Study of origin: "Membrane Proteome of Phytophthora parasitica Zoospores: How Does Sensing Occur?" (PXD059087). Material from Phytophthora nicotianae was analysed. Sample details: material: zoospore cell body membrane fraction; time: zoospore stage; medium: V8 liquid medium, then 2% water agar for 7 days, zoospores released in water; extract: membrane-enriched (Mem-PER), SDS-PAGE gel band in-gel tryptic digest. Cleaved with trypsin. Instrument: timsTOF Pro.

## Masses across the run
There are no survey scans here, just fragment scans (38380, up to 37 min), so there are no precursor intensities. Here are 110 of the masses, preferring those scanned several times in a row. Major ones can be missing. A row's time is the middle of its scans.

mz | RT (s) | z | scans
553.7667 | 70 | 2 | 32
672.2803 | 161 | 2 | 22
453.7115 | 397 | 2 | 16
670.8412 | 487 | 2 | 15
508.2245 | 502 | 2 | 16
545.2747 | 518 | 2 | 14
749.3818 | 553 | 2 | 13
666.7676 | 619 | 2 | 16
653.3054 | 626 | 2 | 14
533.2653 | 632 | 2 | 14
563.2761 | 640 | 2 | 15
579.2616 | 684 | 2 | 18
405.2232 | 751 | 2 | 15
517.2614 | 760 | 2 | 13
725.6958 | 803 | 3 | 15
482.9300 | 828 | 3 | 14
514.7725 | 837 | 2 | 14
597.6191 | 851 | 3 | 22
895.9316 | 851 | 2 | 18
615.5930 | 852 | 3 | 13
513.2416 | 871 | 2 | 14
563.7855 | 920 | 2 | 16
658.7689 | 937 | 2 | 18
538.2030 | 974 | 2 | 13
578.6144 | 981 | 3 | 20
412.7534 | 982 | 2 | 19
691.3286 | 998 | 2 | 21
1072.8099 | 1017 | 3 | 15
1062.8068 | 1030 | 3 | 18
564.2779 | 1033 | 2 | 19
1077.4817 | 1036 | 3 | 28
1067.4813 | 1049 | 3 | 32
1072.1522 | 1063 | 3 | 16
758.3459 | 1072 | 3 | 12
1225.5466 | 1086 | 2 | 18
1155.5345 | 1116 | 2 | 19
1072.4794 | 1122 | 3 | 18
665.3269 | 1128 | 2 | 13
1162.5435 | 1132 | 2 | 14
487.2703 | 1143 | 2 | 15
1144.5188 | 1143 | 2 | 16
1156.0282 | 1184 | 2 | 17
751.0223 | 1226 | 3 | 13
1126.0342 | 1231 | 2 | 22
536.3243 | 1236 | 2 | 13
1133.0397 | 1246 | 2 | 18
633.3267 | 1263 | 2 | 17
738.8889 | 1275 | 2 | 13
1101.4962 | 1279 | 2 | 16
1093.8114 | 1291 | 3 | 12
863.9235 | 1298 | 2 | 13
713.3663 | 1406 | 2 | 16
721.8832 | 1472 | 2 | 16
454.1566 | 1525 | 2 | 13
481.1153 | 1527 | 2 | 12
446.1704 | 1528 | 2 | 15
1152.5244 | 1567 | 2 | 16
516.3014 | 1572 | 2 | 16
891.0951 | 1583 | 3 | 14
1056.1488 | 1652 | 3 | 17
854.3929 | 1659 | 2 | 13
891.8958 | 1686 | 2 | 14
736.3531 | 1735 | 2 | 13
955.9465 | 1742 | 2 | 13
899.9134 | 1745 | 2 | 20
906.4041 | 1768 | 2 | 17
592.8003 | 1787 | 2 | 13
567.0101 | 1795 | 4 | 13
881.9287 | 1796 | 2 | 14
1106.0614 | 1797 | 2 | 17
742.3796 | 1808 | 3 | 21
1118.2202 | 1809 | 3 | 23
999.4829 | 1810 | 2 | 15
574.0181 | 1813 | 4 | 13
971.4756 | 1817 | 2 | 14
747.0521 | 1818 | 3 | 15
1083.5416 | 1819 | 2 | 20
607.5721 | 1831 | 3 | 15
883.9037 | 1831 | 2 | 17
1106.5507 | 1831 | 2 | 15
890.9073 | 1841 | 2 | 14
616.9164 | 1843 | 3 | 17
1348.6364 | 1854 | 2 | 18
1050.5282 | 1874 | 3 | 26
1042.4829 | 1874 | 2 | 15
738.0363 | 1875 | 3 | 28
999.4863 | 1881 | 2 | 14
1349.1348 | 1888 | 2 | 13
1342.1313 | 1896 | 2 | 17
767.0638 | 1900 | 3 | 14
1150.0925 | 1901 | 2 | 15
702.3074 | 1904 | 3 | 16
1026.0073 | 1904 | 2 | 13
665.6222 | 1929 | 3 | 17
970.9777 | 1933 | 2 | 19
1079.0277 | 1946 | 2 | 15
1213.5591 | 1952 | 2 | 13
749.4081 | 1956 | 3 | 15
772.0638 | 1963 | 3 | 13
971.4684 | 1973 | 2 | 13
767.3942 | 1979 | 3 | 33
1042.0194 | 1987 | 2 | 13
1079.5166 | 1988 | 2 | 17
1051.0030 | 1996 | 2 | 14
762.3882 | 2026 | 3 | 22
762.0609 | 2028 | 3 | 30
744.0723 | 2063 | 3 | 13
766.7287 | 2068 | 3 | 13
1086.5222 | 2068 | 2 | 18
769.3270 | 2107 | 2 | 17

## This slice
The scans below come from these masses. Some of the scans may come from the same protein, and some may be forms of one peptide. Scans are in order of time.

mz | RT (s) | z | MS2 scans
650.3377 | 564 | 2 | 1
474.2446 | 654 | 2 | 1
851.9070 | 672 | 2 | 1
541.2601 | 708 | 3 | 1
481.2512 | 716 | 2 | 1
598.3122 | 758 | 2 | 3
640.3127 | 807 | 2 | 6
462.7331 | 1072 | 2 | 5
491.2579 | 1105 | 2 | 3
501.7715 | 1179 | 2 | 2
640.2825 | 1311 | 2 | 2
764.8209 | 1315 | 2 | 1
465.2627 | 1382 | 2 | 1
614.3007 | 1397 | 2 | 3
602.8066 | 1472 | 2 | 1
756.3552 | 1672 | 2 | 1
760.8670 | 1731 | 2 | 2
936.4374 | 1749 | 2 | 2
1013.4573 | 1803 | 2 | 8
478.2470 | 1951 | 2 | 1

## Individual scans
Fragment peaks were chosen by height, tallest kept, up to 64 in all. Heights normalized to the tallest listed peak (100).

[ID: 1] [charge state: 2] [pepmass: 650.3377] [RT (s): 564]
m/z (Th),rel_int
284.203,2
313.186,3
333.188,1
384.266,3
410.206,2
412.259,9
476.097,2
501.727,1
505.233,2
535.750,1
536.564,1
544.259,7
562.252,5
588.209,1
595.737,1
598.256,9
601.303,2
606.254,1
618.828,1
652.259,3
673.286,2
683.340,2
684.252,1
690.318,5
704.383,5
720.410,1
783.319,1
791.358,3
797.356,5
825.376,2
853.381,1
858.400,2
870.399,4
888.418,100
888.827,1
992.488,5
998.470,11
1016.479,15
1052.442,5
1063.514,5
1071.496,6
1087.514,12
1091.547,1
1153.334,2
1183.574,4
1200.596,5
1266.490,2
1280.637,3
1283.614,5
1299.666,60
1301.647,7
Candidates: {"VLAQPTQGGDSAR": "99%"}
Fragment assignments: y(9) (888.418) | p (1299.666) | y(10) (1016.479) | y(11) (1087.514) | y(10)-H2O (998.470) | b(4) (412.259) | y(11)++ (544.259) | y(12) (1200.596) | y(6) (562.252) | y(7) (690.318) | y(9)-H2O (870.399) | y(12)-NH3 (1183.574) | internal LAQ (313.186) | y(8) (791.358) | y(7)-NH3 (673.286) | y(5) (505.233) | y(11)-NH3++ (535.750) | b(7)-H2O (720.410) | y(3) (333.188)

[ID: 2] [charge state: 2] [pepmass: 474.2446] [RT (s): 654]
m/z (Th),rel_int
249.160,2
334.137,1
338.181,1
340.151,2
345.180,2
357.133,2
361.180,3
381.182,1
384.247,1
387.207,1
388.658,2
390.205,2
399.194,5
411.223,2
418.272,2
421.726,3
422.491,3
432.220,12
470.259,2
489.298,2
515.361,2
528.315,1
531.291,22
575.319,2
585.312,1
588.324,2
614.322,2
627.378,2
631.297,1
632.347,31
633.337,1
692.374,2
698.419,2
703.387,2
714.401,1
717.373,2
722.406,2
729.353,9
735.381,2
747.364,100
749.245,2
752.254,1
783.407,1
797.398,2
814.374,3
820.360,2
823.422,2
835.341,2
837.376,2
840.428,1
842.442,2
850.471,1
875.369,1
Candidates: {"SLDTVAADR": "95%"}
Fragment assignments: y(7) (747.364) | y(6) (632.347) | y(5) (531.291) | y(4) (432.220) | y(7)-H2O (729.353) | b(4)-H2O (399.194) | y(8)-H2O++ (421.726) | y(3) (361.180) | y(8)-H2O (842.442) | y(6)-H2O (614.322)

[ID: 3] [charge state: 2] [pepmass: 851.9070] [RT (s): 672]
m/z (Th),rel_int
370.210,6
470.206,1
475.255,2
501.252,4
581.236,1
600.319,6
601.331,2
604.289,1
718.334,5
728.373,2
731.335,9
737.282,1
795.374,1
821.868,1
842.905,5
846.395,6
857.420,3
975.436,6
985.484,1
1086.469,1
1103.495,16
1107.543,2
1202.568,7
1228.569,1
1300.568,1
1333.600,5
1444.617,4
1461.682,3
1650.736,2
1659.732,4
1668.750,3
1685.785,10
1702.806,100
Candidates: {"LQQMVQEQNEAQEK": "99%"}
Fragment assignments: p (1702.806) | y(9) (1103.495) | y(12)++ (731.335) | y(10) (1202.568) | b(5) (600.319) | b(3) (370.210) | y(8) (975.436) | y(7) (846.395) | p-H2O++ (842.905) | y(6) (718.334) | y(11) (1333.600) | b(4) (501.252) | y(12)-NH3 (1444.617) | y(12) (1461.682) | b(7) (857.420) | y(4) (475.255) | b(6) (728.373) | b(8) (985.484) | y(9)-NH3 (1086.469) | b(10) (1228.569) | y(13)++ (795.374) | y(5) (604.289)

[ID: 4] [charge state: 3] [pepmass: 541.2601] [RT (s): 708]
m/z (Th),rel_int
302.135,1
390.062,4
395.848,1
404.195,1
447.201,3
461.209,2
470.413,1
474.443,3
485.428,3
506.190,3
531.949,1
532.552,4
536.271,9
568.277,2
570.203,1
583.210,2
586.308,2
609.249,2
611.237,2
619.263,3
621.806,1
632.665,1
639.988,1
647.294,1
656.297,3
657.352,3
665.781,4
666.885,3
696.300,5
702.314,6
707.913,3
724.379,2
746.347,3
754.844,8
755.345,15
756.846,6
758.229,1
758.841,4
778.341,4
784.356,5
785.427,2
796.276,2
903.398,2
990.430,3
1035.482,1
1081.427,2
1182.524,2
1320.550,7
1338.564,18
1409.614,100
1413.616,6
Candidates: {"IVATGVC[Carbamidomethyl]HTDEYTR": "99%"}
Fragment assignments: y(12) (1409.614) | y(11) (1338.564) | y(13)++ (754.844) | y(11)-H2O (1320.550) | y(6) (784.356) | y(12)-H2O++ (696.300) | y(10)++ (619.263) | y(7)++ (461.209) | y(8) (1081.427) | y(4) (568.277) | y(7)-H2O (903.398)

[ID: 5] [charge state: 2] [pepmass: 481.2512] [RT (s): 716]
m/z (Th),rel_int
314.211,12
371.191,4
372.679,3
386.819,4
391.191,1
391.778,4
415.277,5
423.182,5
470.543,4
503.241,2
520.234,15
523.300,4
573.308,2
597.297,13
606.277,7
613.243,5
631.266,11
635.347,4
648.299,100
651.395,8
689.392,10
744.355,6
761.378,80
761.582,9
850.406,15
Candidates: {"SLLQESER": "90%"}
Fragment assignments: y(5) (648.299) | y(6) (761.378) | y(4) (520.234) | b(3) (314.211) | y(5)-NH3 (631.266) | y(6)-NH3 (744.355) | internal LQE (371.191) | y(6)-NH3++ (372.679) | y(3) (391.191)

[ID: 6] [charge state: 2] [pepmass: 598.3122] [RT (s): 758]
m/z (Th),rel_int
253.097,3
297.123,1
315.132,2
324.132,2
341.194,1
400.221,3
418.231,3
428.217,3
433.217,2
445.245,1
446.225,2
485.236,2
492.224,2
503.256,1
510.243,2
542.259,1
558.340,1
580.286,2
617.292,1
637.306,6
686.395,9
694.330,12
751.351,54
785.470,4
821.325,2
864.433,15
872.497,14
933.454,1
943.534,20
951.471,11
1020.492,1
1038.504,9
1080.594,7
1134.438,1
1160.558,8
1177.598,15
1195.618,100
Candidates: {"DHASVQINVGR": "99%"}
Fragment assignments: p (1195.618) | y(9) (943.534) | y(8) (872.497) | y(6) (686.395) | y(10) (1080.594) | y(7) (785.470) | b(2) (253.097) | y(4)-NH3 (428.217) | b(5)-H2O (492.224) | b(8)++ (433.217) | b(3) (324.132) | y(5) (558.340) | y(4) (445.245)

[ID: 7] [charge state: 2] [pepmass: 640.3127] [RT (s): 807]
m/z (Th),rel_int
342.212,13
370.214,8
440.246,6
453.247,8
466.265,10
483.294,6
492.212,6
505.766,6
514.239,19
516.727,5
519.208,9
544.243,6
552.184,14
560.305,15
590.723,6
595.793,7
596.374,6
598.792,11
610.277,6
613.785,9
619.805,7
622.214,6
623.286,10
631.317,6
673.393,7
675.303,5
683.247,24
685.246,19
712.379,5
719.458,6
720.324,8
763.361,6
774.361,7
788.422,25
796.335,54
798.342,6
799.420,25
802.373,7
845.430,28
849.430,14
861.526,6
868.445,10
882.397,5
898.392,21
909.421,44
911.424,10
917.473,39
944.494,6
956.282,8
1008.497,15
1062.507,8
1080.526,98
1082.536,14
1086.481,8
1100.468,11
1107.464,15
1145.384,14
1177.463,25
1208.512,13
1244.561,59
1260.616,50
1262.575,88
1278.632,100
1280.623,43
Candidates: unidentified

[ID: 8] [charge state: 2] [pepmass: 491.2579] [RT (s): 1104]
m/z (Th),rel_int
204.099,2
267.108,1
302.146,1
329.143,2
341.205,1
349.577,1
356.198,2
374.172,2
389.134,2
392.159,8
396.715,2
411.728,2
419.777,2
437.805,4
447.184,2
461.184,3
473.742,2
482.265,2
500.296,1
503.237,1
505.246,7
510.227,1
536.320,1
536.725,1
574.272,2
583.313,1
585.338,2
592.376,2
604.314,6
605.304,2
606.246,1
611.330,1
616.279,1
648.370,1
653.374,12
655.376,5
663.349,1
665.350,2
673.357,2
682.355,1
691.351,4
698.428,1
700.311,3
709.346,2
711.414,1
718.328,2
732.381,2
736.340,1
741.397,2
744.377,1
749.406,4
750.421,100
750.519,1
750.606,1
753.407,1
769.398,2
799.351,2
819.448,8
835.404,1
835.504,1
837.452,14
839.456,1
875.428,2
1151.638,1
Candidates: none found

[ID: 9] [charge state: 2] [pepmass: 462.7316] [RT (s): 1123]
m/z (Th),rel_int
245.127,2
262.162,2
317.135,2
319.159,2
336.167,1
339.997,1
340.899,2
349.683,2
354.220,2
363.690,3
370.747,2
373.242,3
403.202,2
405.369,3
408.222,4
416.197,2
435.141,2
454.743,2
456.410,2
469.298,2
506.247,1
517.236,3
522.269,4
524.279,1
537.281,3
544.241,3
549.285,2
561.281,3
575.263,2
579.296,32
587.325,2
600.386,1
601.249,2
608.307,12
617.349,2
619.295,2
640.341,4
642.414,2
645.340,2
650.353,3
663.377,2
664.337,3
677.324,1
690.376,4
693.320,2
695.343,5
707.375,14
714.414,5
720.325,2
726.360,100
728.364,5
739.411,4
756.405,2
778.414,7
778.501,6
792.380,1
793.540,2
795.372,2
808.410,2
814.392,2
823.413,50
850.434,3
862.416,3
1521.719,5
Candidates: {"TPFGNFGGK": "99%"}
Fragment assignments: y(7) (726.360) | y(8) (823.413) | y(6) (579.296) | y(5) (522.269) | y(4) (408.222) | b(5) (517.236) | internal PF (245.127) | b(4) (403.202) | internal PFGN (416.197)

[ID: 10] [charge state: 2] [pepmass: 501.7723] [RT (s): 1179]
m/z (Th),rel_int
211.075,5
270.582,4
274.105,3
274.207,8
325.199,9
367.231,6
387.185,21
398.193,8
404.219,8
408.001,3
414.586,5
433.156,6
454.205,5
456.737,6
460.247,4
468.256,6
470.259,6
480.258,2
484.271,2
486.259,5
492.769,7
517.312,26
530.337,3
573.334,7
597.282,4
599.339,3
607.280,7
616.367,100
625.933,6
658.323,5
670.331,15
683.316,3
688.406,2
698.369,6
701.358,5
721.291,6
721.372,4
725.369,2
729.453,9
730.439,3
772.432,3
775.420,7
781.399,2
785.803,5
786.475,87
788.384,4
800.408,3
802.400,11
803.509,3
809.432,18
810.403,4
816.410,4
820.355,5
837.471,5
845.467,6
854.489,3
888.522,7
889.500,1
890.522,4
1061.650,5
Candidates: {"DTGLVIAEGK": "60%"}
Fragment assignments: y(6) (616.367) | y(8) (786.475) | b(4) (387.185) | y(7) (729.453) | y(4) (404.219) | p-H2O++ (492.769) | b(5) (486.259) | b(6) (599.339) | b(3) (274.105) | b(8)-H2O (781.399)

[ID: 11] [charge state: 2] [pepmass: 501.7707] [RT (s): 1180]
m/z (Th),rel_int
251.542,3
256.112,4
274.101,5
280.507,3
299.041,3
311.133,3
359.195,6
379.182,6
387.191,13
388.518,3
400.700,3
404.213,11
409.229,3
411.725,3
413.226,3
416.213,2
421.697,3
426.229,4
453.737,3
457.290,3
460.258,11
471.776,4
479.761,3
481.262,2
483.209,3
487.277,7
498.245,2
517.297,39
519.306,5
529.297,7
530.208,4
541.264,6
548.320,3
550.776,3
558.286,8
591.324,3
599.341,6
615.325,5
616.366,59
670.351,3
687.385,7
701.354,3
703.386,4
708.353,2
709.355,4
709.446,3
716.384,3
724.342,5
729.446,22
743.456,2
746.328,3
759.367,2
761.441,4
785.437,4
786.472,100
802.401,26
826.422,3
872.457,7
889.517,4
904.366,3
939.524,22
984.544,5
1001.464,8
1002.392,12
Candidates: {"DTGLVIAEGK": "70%"}
Fragment assignments: y(8) (786.472) | y(6) (616.366) | y(5) (517.297) | y(7) (729.446) | b(4) (387.191) | y(4) (404.213) | a(4) (359.195) | b(6) (599.341) | b(3) (274.101)

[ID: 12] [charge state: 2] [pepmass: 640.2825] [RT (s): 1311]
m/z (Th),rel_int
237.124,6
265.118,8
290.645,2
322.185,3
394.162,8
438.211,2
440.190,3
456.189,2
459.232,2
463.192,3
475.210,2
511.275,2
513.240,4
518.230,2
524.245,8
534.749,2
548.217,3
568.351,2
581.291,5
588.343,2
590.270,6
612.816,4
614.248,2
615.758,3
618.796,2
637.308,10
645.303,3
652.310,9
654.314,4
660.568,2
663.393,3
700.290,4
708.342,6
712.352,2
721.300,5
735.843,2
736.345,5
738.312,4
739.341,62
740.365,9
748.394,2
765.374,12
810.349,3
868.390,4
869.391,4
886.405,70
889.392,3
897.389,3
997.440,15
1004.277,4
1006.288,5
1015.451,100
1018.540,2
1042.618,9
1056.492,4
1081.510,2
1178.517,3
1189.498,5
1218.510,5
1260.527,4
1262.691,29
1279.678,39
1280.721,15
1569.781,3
Candidates: {"TYEFSQSDFR": "99%"}
Fragment assignments: y(8) (1015.451) | y(7) (886.405) | y(6) (739.341) | y(8)-H2O (997.440) | y(5) (652.310) | b(3) (394.162) | y(4) (524.245) | b(2) (265.118) | a(2) (237.124) | y(7)-NH3 (869.391) | y(7)-H2O (868.390) | b(6)-H2O (738.312) | y(2) (322.185) | y(9) (1178.517)

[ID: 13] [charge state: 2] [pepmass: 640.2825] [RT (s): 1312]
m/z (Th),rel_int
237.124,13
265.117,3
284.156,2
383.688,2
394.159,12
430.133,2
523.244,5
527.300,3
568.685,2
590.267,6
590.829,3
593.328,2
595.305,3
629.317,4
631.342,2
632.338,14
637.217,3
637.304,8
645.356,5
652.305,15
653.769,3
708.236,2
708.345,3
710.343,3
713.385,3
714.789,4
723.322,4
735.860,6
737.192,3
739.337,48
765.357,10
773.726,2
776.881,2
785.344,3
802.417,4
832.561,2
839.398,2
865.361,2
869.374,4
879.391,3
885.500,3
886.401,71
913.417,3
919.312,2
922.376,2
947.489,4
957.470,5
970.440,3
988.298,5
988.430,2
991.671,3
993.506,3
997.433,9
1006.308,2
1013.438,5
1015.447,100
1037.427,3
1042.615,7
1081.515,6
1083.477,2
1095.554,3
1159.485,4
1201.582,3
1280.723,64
Same precursor as scan 12 and at about the same time. The peaks in common include scan 12's b(2), b(3), y(5), y(6), y(7) and y(8).
Candidates: {"TYEFSQSDFR": "90%"}
Fragment assignments: y(8) (1015.447) | y(7) (886.401) | y(6) (739.337) | y(5) (652.305) | a(2) (237.124) | b(3) (394.159) | y(8)-H2O (997.433) | y(7)-NH3 (869.374) | b(2) (265.117)

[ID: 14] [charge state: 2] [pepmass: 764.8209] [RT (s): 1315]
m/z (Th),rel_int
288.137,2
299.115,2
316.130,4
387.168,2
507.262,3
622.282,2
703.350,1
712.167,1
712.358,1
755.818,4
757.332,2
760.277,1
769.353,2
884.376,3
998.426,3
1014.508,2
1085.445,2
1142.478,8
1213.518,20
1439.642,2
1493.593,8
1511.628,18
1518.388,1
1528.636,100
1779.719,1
Candidates: {"WEAGSNDFDTQMK": "99%"}
Fragment assignments: p (1528.636) | y(11) (1213.518) | y(10) (1142.478) | p-H2O++ (755.818) | b(2) (316.130) | y(8) (998.426) | y(4) (507.262) | y(7) (884.376) | y(6) (769.353) | y(5) (622.282) | a(2) (288.137) | b(3) (387.168) | y(9) (1085.445) | b(7) (760.277)

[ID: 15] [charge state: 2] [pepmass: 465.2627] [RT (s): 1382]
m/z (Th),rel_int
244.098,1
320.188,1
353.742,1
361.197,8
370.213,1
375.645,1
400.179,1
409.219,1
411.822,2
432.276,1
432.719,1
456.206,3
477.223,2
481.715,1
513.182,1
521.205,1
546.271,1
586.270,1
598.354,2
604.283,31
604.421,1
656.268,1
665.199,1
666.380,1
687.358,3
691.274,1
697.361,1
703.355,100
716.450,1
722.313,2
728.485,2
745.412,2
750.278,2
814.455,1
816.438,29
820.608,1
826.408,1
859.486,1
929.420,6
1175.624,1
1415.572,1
Candidates: {"ILVQDWR": "80%"}
Fragment assignments: y(5) (703.355) | y(4) (604.283) | y(6) (816.438) | y(2) (361.197) | y(4)-H2O (586.270)

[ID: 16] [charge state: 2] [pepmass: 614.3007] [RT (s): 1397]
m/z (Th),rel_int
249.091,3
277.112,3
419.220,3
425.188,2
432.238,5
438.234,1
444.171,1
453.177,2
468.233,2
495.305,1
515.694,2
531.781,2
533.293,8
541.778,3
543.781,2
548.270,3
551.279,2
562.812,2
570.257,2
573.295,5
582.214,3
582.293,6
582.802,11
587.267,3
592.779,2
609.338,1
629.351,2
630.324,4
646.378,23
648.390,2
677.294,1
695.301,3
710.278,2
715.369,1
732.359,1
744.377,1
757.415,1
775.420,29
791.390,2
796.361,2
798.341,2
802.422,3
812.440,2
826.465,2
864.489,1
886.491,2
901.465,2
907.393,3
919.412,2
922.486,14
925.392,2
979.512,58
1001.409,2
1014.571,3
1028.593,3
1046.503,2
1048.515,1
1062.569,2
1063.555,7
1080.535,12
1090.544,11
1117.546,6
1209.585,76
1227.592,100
Candidates: {"M[Oxidation]TGFELTEGVK": "99%"}
Fragment assignments: p (1227.592) | y(9) (979.512) | y(7) (775.420) | y(6) (646.378) | y(8) (922.486) | y(5) (533.293) | y(4) (432.238) | b(2) (249.091) | b(5) (582.214) | b(8)-H2O (907.393) | b(6) (695.301) | a(4) (425.188) | b(4) (453.177) | b(7) (796.361) | y(10)-H2O++ (531.781) | y(6)-NH3 (629.351) | b(8) (925.392) | y(7)-H2O (757.415) | b(7)-CH4SO (732.359) | b(6)-H2O (677.294)

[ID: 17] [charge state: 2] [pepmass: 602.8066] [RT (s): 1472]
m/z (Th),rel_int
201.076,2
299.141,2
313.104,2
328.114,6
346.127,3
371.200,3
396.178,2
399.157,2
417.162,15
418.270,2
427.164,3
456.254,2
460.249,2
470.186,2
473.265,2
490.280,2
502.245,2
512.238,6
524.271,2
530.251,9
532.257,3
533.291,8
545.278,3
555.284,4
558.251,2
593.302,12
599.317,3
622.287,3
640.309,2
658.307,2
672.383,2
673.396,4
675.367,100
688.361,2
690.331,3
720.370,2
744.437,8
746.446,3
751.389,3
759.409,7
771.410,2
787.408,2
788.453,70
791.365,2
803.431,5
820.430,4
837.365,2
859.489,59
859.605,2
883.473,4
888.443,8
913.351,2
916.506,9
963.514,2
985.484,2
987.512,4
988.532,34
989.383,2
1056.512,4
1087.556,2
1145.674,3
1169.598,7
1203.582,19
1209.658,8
Candidates: {"DTEALAADLASK": "99%"}
Fragment assignments: y(7) (675.367) | y(8) (788.453) | y(9) (859.489) | y(10) (988.532) | b(4) (417.162) | b(5) (530.251) | y(5) (533.291) | b(5)-H2O (512.238) | b(3)-H2O (328.114) | b(3) (346.127) | y(4) (418.270)

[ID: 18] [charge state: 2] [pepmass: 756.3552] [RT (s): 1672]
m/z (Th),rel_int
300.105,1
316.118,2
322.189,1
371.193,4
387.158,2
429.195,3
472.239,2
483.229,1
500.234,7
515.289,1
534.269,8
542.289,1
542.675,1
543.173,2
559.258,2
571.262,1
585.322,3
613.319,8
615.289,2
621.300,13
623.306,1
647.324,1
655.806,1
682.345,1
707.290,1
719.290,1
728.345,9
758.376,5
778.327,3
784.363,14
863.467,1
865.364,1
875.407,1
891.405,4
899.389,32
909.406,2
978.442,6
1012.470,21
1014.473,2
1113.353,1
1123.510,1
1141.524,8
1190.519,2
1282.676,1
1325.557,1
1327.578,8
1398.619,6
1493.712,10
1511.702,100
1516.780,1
Candidates: {"LAGEEIDYSPDFR": "99%"}
Fragment assignments: p (1511.702) | y(7) (899.389) | y(8) (1012.470) | y(6) (784.363) | y(5) (621.300) | b(7) (728.345) | y(11) (1327.578) | b(6) (613.319) | y(9) (1141.524) | y(4) (534.269) | b(5) (500.234) | y(12) (1398.619) | b(9) (978.442) | b(4) (371.193) | b(8) (891.405) | internal GEEI (429.195) | a(6) (585.322) | a(5) (472.239) | b(11) (1190.519) | y(9)-H2O (1123.510) | y(9)++ (571.262) | y(2) (322.189)

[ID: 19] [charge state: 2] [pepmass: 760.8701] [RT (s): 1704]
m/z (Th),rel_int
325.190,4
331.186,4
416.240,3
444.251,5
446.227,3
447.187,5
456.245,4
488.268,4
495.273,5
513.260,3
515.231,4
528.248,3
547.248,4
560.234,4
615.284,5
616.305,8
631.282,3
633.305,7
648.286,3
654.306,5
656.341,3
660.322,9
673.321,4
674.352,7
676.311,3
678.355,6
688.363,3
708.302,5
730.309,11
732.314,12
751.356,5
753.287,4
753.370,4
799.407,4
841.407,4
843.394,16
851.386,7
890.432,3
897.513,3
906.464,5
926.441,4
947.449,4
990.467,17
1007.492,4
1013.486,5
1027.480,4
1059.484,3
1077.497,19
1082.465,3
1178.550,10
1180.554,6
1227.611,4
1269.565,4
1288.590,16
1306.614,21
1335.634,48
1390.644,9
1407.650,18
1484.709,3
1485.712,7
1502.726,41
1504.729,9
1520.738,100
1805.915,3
Candidates: {"ITQTSFLDSSFM[Oxidation]K": "99%"}
Fragment assignments: p (1520.738) | y(11) (1306.614) | y(9) (1077.497) | y(12) (1407.650) | y(8) (990.467) | y(11)-H2O (1288.590) | y(7) (843.394) | y(6) (730.309) | y(10) (1178.550) | y(12)-NH3 (1390.644) | b(6)-H2O (660.322) | b(6) (678.355) | b(8) (906.464) | b(4) (444.251) | y(5) (615.284) | b(11) (1227.611) | b(3)-H2O (325.190) | b(5)-H2O (513.260) | y(9)-H2O (1059.484) | y(4) (528.248)

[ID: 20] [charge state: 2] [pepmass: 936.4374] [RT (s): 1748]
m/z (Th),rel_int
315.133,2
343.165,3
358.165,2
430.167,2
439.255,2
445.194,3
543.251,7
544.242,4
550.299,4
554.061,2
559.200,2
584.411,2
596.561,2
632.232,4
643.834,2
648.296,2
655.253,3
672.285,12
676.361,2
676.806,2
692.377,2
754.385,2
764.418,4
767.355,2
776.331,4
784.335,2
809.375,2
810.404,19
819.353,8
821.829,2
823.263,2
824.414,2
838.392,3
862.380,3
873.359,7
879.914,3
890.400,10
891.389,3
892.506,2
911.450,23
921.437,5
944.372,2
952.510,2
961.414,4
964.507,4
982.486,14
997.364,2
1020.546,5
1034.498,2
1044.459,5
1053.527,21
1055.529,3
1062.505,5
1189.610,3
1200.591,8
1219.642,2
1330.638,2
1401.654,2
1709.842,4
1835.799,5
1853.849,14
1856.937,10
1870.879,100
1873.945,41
Candidates: {"LDNEAEFAATGSADFSVK": "90%"}
Fragment assignments: y(9) (911.450) | y(11) (1053.527) | y(8) (810.404) | y(10) (982.486) | b(6) (672.285) | b(8) (890.400) | b(7) (819.353) | y(12) (1200.591) | b(8)-NH3 (873.359) | b(5) (543.251) | b(10)-H2O (1044.459) | b(6)-NH3 (655.253) | b(3) (343.165) | internal NEA (315.133)

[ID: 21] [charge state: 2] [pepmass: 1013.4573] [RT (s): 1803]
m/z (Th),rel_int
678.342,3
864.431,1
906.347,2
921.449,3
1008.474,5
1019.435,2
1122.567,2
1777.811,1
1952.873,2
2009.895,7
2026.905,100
Candidates: no confident match

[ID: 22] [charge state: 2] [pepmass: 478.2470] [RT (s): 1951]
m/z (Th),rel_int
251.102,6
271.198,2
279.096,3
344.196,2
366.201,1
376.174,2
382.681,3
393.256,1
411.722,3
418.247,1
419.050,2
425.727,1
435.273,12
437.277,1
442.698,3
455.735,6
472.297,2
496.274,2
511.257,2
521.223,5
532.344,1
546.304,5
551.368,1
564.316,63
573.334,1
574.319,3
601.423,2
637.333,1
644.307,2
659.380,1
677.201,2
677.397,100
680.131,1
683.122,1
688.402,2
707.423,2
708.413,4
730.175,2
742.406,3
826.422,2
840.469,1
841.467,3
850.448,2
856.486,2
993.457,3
Candidates: {"DYLEFIR": "98%"}
Fragment assignments: y(5) (677.397) | y(4) (564.316) | y(3) (435.273) | a(2) (251.102) | y(4)-H2O (546.304) | b(4) (521.223) | y(6)-H2O++ (411.722) | b(2) (279.096) | y(3)-NH3 (418.247) | y(6) (840.469) | y(5)-H2O (659.380)

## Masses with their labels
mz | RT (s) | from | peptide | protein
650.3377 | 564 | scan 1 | VLAQPTQGGDSAR | Dynein heavy chain, cytoplasmic (W2K9T5)
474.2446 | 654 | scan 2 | SLDTVAADR | Dynein heavy chain, cytoplasmic (W2K9T5)
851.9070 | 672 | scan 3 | LQQMVQEQNEAQEK | Dynein heavy chain, cytoplasmic (W2K9T5)
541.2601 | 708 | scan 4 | IVATGVC[Carbamidomethyl]HTDEYTR | S-(hydroxymethyl)glutathione dehydrogenase (A0A0W8C5I5)
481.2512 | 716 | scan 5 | SLLQESER | Dynein heavy chain, cytoplasmic (W2K9T5)
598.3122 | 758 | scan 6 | DHASVQINVGR | 40S ribosomal protein S21 (W2MP07)
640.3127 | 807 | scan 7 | unassigned | -
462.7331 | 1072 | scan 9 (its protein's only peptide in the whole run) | TPFGNFGGK | 3-ketoacyl-CoA thiolase (W2I602) (rests on one peptide)
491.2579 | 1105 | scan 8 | unassigned | -
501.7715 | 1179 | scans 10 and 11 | DTGLVIAEGK (uncertain) | Dynein heavy chain, cytoplasmic (W2K9T5), if the peptide is right
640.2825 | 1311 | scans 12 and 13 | TYEFSQSDFR | Dynein heavy chain, cytoplasmic (W2K9T5)
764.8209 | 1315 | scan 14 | WEAGSNDFDTQMK | Dynein heavy chain, cytoplasmic (W2K9T5)
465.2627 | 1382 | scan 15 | ILVQDWR (uncertain) | Dynein heavy chain, cytoplasmic (W2K9T5), if the peptide is right
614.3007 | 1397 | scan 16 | M[Oxidation]TGFELTEGVK | -
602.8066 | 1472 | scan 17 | DTEALAADLASK | Dynein heavy chain, cytoplasmic (W2K9T5)
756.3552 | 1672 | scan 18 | LAGEEIDYSPDFR | Dynein heavy chain, cytoplasmic (W2K9T5)
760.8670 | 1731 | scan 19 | ITQTSFLDSSFM[Oxidation]K | Dynein heavy chain, cytoplasmic (W2K9T5)
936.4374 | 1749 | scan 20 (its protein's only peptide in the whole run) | LDNEAEFAATGSADFSVK | Serine-threonine kinase receptor-associated protein (W2G3D1) (rests on one peptide)
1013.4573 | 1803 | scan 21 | unassigned | -
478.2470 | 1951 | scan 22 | DYLEFIR | Dynein heavy chain, cytoplasmic (W2K9T5)

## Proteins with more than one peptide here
- Scans 1, 2, 3, 5, 12, 13, 14, 17, 18, 19 and 22: 10 peptides of Dynein heavy chain, cytoplasmic (L917_18307, W2K9T5). These scans cover residues 3198-3204, 3263-3276, 3279-3290, 3505-3525, 3636-3648, 3691-3703, 3866-3878, 4211-4219 and 4255-4264 of its 4706 residues. Scans 10, 11 and 15 may belong here too.